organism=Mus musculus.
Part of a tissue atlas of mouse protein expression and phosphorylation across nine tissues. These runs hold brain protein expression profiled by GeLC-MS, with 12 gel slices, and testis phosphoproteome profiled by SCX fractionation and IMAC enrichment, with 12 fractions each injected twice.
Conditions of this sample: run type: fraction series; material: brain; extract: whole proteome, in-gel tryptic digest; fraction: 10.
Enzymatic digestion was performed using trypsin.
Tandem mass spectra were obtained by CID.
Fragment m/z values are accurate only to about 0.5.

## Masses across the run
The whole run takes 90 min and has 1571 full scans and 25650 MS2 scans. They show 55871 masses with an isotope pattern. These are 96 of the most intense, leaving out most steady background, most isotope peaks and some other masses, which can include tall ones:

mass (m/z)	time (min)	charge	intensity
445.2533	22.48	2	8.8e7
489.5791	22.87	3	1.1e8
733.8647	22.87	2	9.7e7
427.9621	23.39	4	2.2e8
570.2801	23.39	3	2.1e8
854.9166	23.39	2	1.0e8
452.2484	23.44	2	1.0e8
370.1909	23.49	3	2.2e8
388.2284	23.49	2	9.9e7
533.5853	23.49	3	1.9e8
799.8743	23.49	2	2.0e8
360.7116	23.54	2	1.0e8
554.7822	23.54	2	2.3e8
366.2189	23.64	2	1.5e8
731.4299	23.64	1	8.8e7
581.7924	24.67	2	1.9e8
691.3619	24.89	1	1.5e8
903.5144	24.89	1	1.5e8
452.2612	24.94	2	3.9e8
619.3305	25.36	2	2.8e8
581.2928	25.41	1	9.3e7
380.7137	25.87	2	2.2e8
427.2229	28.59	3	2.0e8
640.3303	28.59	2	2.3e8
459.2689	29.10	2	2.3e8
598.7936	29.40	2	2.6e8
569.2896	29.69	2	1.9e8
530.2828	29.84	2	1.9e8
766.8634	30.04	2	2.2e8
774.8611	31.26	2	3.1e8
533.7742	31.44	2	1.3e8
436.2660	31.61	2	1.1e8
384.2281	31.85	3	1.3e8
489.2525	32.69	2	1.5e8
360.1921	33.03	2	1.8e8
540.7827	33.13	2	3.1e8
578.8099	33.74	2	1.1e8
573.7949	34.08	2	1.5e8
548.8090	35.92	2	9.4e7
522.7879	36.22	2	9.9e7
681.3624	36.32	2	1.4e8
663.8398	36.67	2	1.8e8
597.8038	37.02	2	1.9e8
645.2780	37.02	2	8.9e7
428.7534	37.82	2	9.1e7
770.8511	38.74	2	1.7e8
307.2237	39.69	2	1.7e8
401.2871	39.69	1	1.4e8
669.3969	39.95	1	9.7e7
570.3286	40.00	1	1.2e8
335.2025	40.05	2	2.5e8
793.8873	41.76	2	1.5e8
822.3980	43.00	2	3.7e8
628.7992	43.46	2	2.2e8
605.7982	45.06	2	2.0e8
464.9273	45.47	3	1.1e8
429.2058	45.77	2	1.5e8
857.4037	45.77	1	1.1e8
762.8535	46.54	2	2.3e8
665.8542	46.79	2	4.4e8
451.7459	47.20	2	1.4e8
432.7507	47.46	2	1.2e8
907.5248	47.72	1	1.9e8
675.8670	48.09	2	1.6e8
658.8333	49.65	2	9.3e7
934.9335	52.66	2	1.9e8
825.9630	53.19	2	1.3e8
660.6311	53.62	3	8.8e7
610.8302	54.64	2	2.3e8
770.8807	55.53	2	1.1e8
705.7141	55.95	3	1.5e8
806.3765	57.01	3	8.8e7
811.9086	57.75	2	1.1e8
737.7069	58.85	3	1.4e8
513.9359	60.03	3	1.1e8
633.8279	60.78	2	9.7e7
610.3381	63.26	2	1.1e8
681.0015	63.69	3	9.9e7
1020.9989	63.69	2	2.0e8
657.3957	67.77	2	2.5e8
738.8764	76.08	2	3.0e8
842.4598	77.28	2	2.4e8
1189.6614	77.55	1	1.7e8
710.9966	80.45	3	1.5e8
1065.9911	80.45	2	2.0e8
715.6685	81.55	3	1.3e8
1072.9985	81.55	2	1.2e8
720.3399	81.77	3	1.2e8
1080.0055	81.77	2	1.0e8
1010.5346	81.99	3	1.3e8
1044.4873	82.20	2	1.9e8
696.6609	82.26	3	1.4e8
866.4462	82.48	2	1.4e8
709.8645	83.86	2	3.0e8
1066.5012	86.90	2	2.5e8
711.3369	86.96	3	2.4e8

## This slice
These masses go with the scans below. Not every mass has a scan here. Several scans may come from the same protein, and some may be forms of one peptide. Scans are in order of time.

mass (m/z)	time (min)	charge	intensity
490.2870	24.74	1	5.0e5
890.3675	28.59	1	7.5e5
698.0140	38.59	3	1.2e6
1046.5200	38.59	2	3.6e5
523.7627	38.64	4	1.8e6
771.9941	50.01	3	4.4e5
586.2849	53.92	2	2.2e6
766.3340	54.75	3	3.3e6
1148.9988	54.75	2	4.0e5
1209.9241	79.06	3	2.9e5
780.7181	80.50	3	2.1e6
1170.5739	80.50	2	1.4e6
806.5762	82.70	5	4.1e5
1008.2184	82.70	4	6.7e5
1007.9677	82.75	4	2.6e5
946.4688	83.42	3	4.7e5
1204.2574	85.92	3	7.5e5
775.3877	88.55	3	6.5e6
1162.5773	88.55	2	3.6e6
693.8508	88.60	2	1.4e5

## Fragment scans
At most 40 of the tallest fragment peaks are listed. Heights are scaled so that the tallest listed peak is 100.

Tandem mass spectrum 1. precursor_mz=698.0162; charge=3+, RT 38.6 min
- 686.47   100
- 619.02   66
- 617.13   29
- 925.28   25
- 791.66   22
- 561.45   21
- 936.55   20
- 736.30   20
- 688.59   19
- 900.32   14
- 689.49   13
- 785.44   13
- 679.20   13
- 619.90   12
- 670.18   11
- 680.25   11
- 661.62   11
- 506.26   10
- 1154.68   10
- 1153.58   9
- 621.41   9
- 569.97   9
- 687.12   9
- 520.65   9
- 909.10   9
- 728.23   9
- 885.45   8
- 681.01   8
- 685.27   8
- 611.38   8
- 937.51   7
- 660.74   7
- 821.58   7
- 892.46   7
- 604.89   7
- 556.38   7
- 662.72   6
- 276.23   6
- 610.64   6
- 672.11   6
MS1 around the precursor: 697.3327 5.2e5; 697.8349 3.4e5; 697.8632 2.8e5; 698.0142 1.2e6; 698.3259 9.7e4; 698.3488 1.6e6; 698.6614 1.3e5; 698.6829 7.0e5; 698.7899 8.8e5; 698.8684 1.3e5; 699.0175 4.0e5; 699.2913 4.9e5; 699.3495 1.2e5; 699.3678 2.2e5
Sequence: QDGPLPKPHSVSLN(+0.98)DTETR (almost certain)
From: Vesicle-associated membrane protein-associated protein A (Vapa, Q9WV55)
Peak assignments: 276.23: y2+ | 506.26: y4+ | 569.97: b11-H2O++ | 617.13: y17+++ | 621.41: y5+ | 679.20: b13++ or y12++ | 736.30: y6+ or b7+ | 791.66: y14++ | 909.10: b17++ | 925.28: y17++ | 936.55: y8+ | 937.51: y8+ 13C

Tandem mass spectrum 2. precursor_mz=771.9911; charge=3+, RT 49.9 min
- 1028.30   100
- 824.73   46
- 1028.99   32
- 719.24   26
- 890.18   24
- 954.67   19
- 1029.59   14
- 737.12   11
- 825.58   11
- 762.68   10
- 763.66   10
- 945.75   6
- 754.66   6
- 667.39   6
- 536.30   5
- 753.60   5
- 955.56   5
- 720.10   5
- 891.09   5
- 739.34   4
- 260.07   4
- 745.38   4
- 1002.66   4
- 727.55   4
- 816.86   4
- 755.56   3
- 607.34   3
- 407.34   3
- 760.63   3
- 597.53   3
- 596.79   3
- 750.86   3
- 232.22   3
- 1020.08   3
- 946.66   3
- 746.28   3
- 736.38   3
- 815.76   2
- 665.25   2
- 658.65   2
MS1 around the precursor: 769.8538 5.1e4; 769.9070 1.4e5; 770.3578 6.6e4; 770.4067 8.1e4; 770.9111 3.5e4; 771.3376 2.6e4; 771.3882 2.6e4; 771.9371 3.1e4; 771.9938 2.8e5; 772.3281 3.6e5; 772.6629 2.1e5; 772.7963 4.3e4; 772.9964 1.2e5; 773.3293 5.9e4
Sequence: C(+57.02)VFEMPNEN(+0.98)DKLNDM(+15.99)EPSK (less likely); or C(+57.02)VFEMPNENDKLN(+0.98)DM(+15.99)EPSK (less likely); or C(+57.02)VFEMPN(+0.98)ENDKLNDM(+15.99)EPSK (less likely)
These differ only in where the modification sits.
From: Vesicle-associated membrane protein-associated protein A (Vapa, Q9WV55)
Peak assignments for the leading candidate: 232.22: a2+ | 260.07: b2+ | 407.34: b3+ | 536.30: b4+ | 596.79: y10++ | 607.34: y5+ | 667.39: b5+ | 719.24: y12++ | 824.73: y14++ | 890.18: y15++ | 954.67: y16++ | 1028.30: y17++

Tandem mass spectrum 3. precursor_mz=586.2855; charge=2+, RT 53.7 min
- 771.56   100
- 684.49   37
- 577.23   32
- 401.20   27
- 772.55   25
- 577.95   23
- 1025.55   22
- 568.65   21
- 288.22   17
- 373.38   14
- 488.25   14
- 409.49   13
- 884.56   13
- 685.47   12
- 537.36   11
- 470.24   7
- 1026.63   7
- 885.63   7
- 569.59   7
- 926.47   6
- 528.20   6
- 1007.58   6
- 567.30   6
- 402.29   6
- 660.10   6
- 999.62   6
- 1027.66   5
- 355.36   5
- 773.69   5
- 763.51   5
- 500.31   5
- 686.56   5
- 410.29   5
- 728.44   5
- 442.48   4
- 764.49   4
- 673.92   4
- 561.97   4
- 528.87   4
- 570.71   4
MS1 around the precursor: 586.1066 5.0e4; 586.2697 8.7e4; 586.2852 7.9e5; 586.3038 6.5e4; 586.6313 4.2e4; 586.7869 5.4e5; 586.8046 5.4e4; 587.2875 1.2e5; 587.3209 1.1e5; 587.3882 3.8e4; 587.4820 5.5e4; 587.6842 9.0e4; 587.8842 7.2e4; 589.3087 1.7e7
Sequence: unidentified

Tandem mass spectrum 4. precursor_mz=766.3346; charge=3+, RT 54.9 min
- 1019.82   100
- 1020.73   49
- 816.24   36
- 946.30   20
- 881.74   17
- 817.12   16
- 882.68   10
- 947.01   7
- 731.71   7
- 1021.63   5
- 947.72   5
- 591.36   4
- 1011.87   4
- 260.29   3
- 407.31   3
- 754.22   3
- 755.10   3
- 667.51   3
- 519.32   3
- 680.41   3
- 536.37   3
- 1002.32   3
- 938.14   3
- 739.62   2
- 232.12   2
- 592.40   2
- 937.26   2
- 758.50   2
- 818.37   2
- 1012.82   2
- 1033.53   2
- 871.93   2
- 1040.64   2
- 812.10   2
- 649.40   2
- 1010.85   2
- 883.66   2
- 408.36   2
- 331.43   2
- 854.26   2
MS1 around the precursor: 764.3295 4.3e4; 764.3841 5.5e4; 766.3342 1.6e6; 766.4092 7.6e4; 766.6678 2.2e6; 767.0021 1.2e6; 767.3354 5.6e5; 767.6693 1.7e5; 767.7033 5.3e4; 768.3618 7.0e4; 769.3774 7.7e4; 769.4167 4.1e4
Sequence: C(+57.02)VFEMPNENDKLNDMEPSK (highly likely)
From: Vesicle-associated membrane protein-associated protein A (Vapa, Q9WV55)
Peak assignments: 260.29: b2+ | 407.31: b3+ | 536.37: b4+ | 591.36: y5+ | 667.51: b5+ | 739.62: b12++ | 758.50: y13-H2O++ | 816.24: y14++ | 881.74: y15++ | 946.30: y16++ | 1019.82: y17++

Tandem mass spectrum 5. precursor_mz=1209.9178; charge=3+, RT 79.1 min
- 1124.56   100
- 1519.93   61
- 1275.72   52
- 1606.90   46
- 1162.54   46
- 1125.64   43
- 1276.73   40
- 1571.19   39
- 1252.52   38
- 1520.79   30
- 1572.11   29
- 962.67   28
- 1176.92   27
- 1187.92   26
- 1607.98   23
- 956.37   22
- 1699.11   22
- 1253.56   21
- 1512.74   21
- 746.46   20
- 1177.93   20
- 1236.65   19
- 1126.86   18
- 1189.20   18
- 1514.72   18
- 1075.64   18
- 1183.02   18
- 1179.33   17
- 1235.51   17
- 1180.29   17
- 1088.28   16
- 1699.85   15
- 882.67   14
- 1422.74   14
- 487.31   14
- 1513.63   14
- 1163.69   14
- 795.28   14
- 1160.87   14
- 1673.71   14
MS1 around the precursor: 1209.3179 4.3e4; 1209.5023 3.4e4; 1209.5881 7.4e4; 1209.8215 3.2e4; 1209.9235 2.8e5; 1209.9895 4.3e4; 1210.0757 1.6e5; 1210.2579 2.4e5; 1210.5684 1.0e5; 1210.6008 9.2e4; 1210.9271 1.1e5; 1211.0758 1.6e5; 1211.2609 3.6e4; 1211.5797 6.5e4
Sequence: YC(+57.02)VRPNSGIIDPGSIVTVSVM(+15.99)LQ(+0.98)PFDYDPNEK (about even)
From: Vesicle-associated membrane protein-associated protein A (Vapa, Q9WV55), if the peptide is right
Peak assignments: 487.31: y4+ | 1124.56: y9+ | 1125.64: y9+ 13C | 1160.87: b10+ | 1176.92: y21++ | 1179.33: b22-H2O++ | 1187.92: b22++ | 1235.51: y10-H2O+ | 1236.65: y10-NH3+ | 1252.52: b23++ | 1275.72: b11+ | 1276.73: b11+ 13C | 1571.19: b28++ | 1699.85: y14+

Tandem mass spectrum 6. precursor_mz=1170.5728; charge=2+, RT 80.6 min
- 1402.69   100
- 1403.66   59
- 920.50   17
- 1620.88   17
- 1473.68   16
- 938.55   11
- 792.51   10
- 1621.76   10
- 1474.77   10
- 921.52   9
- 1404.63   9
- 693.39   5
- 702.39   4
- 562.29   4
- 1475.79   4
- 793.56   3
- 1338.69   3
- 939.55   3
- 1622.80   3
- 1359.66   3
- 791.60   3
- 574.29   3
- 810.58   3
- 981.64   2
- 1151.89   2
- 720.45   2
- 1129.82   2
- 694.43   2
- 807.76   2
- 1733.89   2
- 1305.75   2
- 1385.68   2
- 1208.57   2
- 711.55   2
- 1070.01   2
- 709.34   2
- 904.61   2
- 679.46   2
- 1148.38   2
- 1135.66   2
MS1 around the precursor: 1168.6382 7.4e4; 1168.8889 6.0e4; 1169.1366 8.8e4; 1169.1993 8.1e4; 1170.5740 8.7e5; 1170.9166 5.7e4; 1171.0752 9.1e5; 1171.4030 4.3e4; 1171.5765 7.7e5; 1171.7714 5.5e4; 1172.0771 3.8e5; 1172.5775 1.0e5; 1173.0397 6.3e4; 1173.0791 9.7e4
Sequence: FMVQTIFAPPNISDM(+15.99)EAVWK (highly likely)
From: Vesicle-associated membrane protein-associated protein A (Vapa, Q9WV55)
Peak assignments: 702.39: b6-H2O+ | 720.45: b6+ | 920.50: b8-H2O+ | 938.55: b8+ | 939.55: b8+ 13C | 981.64: y8+ | 1305.75: y11+ | 1359.66: b12+ | 1385.68: y12-NH3+ | 1402.69: y12+ | 1403.66: y12+ 13C | 1473.68: y13+ | 1474.77: y13+ 13C | 1620.88: y14+ | 1621.76: y14+ 13C | 1733.89: y15+

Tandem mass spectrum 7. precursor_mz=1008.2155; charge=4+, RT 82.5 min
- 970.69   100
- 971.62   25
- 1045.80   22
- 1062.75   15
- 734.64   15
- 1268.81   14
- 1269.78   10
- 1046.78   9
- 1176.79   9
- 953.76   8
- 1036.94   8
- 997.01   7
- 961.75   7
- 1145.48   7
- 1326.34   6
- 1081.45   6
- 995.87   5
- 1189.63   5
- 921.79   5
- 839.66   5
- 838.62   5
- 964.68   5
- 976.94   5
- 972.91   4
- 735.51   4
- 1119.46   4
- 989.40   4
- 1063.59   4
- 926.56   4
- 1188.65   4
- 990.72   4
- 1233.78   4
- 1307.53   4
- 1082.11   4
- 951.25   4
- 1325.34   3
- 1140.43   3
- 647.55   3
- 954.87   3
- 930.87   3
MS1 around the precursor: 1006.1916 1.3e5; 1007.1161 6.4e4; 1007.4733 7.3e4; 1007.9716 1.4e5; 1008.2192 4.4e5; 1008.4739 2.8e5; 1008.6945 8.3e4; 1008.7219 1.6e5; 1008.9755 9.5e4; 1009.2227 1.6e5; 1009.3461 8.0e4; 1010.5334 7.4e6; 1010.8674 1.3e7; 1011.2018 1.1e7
Sequence: DN(+0.98)LHQIDAVDGPAAFLDILAPPYDPEDGRDC(+57.02)HYYR (less likely); or DNLHQIDAVDGPAAFLDILAPPYDPEDGRDC(+57.02)HYYR selected as M+1 (less likely); or DNLHQIDAVDGPAAFLDILAPPYDPEDGR(+0.98)DC(+57.02)HYYR (less likely); or DNLHQ(+0.98)IDAVDGPAAFLDILAPPYDPEDGRDC(+57.02)HYYR (less likely)
From: 2-aminoethanethiol dioxygenase (Ado, Q6PDY2), if the peptide is right
Peak assignments for the leading candidate: 734.64: y11++ | 953.76: b18++ | 989.40: b9-H2O+ | 1045.80: b20++ | 1062.75: y17++ | 1176.79: y19++

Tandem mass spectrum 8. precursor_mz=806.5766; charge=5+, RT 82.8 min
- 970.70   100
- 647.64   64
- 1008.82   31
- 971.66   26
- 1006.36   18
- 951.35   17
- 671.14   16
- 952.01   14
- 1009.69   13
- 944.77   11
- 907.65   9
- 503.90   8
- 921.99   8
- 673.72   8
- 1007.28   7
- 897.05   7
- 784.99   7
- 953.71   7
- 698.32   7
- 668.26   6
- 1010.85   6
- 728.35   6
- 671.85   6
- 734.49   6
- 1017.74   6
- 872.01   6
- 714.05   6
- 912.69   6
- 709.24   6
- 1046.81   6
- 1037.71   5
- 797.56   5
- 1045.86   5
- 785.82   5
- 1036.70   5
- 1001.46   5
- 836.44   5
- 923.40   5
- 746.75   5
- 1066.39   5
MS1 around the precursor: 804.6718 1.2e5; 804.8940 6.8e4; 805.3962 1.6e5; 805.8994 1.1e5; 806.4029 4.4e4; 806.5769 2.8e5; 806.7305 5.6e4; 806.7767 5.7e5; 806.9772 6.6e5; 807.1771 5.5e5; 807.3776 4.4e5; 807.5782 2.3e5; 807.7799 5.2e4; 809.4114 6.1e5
Sequence: DNLHQIDAVDGPAAFLDILAPPYDPEDGRDC(+57.02)HYYR (highly likely)
From: 2-aminoethanethiol dioxygenase (Ado, Q6PDY2)
Peak assignments: 503.90: b9++ | 836.44: b7+ | 897.05: b17++ | 907.65: b8+ | 921.99: y14++ | 951.35: y24+++ | 953.71: b18++ | 1006.36: b9+ | 1007.28: b9+ 13C | 1008.82: y26+++

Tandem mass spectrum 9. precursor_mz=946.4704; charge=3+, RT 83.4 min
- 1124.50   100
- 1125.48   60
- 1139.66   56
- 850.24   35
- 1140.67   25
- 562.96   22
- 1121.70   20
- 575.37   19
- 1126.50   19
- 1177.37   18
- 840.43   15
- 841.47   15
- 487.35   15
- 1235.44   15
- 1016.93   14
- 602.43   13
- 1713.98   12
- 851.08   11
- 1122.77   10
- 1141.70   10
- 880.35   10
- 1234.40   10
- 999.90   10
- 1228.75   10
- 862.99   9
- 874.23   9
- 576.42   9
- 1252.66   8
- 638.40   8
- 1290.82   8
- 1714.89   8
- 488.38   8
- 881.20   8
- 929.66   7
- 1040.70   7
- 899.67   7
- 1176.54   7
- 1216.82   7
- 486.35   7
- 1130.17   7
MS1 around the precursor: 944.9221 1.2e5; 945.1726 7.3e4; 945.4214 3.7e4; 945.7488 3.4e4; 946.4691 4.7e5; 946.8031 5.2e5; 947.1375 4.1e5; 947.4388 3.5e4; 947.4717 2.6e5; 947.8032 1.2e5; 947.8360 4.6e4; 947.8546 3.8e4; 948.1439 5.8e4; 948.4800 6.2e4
Sequence: SGIIDPGSIVTVSVM(+15.99)LQPFDYDPNEK (highly likely)
From: Vesicle-associated membrane protein-associated protein A (Vapa, Q9WV55)
Peak assignments: 486.35: b5+ | 487.35: y4+ | 562.96: y9++ | 602.43: y5+ | 840.43: b9+ | 850.24: y14++ | 880.35: y7+ | 899.67: y15++ | 999.90: y17++ | 1040.70: b11+ | 1121.70: b12-H2O+ | 1122.77: b12-H2O+ 13C | 1124.50: y9+ | 1125.48: y9+ 13C | 1139.66: b12+ | 1140.67: b12+ 13C | 1234.40: y22++ | 1252.66: y10+ | 1290.82: y23++ | 1713.98: b17+ | 1714.89: b17+ 13C

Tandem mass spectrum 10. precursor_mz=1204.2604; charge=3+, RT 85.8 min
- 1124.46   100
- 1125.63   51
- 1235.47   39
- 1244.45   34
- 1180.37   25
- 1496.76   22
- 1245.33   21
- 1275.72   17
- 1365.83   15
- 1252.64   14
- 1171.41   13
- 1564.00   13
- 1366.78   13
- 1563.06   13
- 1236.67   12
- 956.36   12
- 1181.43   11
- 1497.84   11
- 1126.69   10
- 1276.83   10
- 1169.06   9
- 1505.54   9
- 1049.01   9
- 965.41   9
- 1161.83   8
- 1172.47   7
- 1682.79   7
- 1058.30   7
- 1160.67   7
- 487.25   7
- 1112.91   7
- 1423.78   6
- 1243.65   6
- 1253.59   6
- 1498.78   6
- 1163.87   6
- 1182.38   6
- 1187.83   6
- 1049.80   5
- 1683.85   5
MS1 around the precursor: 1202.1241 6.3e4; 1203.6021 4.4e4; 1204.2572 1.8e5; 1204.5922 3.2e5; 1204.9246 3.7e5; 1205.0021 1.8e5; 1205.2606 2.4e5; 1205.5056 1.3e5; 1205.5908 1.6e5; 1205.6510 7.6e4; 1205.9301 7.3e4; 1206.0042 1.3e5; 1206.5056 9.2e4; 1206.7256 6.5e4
Relative to scan 9, the neutral mass is about 773.37 Da heavier. Shared peaks include that scan's y4+, y9+ and y10+.
Sequence: YC(+57.02)VRPNSGIIDPGSIVTVSVMLQPFDYDPNEK (highly likely)
From: Vesicle-associated membrane protein-associated protein A (Vapa, Q9WV55)
Peak assignments: 487.25: y4+ | 956.36: b18-H2O++ | 965.41: b18++ | 1058.30: b20++ | 1124.46: y9+ | 1125.63: y9+ 13C | 1160.67: b10+ | 1169.06: y21++ | 1171.41: b22-H2O++ | 1180.37: b22++ | 1235.47: b23-H2O++ | 1244.45: b23++ | 1252.64: y10+ | 1253.59: y10+ 13C | 1275.72: b11+ | 1276.83: b11+ 13C | 1365.83: y11+ | 1366.78: y11+ 13C | 1423.78: b26++ | 1496.76: y12+ | 1497.84: y12+ 13C | 1505.54: b27++ | 1563.06: b28++ | 1682.79: y14+ | 1683.85: y14+ 13C

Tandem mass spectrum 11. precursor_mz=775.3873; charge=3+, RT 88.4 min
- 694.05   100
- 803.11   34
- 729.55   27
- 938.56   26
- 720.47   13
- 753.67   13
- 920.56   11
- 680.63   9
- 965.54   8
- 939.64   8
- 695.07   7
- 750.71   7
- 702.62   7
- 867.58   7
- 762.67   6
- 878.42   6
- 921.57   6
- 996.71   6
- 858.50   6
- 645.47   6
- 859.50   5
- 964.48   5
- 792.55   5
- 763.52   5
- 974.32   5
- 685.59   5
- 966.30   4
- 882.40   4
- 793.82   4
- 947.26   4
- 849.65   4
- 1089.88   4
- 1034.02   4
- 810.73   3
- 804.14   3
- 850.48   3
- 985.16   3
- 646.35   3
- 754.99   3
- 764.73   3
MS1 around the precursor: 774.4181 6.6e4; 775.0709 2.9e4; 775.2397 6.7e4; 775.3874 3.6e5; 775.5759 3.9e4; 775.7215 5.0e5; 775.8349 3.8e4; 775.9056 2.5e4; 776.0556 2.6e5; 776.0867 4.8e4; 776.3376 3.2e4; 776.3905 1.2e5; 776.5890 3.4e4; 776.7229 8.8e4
Against scan 6, the neutral mass is about 15.99 Da lighter. Recurring here: that scan's b6+ and b8+. Moved by the same mass: that scan's y8+ to 965.54.
Sequence: FMVQTIFAPPNISDMEAVWK (highly likely)
From: Vesicle-associated membrane protein-associated protein A (Vapa, Q9WV55)
Peak assignments: 645.47: y11++ | 680.63: b12++ | 694.05: y12++ | 720.47: b6+ | 729.55: y13++ | 803.11: y14++ | 867.58: b7+ | 878.42: y7+ | 920.56: b8-H2O+ | 938.56: b8+ | 939.64: b8+ 13C | 965.54: y8+

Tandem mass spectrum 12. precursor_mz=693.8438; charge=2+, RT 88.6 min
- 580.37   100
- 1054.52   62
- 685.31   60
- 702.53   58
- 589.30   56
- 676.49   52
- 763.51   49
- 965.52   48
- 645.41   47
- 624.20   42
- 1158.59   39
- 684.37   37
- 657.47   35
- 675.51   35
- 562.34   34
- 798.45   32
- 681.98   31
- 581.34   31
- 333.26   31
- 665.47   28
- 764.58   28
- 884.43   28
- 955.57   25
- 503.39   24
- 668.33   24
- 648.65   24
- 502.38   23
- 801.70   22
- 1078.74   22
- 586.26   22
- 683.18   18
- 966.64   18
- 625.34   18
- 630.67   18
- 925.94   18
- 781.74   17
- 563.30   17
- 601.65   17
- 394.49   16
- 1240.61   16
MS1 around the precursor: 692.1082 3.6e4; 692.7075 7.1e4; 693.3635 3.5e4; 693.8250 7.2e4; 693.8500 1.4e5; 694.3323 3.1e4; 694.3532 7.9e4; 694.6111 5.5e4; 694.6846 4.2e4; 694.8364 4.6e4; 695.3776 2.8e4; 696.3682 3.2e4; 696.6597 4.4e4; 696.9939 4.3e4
Sequence: PPNISDMEAVWK (almost certain)
From: Vesicle-associated membrane protein-associated protein A (Vapa, Q9WV55)
Peak assignments: 333.26: y2+ | 503.39: y4+ | 645.41: y11++ | 684.37: parent-H2O++ | 763.51: y6+ | 764.58: y6+ 13C | 884.43: b8+ | 955.57: b9+ | 965.52: y8+ | 966.64: y8+ 13C | 1054.52: b10+ | 1078.74: y9+ | 1240.61: b11+

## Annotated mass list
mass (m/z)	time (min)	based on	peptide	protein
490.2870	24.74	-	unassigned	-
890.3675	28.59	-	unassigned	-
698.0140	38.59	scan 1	QDGPLPKPHSVSLN(+0.98)DTETR	Vapa
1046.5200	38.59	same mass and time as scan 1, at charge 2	QDGPLPKPHSVSLN(+0.98)DTETR	Vapa
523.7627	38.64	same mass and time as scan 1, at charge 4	QDGPLPKPHSVSLN(+0.98)DTETR	Vapa
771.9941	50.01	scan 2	C(+57.02)VFEMPNEN(+0.98)DKLNDM(+15.99)EPSK (site uncertain)	Vapa
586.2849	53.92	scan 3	unassigned	-
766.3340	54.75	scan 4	C(+57.02)VFEMPNENDKLNDMEPSK	Vapa
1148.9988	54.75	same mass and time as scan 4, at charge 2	C(+57.02)VFEMPNENDKLNDMEPSK	Vapa
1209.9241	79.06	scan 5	YC(+57.02)VRPNSGIIDPGSIVTVSVM(+15.99)LQ(+0.98)PFDYDPNEK (uncertain)	Vapa, if the peptide is right
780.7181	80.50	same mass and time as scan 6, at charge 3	FMVQTIFAPPNISDM(+15.99)EAVWK	Vapa
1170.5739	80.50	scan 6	FMVQTIFAPPNISDM(+15.99)EAVWK	Vapa
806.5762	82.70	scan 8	DNLHQIDAVDGPAAFLDILAPPYDPEDGRDC(+57.02)HYYR	Ado
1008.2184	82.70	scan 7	DN(+0.98)LHQIDAVDGPAAFLDILAPPYDPEDGRDC(+57.02)HYYR (only a guess)	Ado, if the peptide is right
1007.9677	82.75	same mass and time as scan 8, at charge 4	DNLHQIDAVDGPAAFLDILAPPYDPEDGRDC(+57.02)HYYR	Ado
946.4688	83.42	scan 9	SGIIDPGSIVTVSVM(+15.99)LQPFDYDPNEK	Vapa
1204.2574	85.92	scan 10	YC(+57.02)VRPNSGIIDPGSIVTVSVMLQPFDYDPNEK	Vapa
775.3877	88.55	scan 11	FMVQTIFAPPNISDMEAVWK	Vapa
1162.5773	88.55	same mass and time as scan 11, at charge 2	FMVQTIFAPPNISDMEAVWK	Vapa
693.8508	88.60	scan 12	PPNISDMEAVWK	Vapa

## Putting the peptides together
- Scans 1, 2, 4, 6, 9, 10, 11 and 12: 6 peptides of Vesicle-associated membrane protein-associated protein A (Vapa, Q9WV55). These scans cover residues 59-90, 95-114, 128-146 and 155-173 of its 249 residues. Scan 5 may belong here too.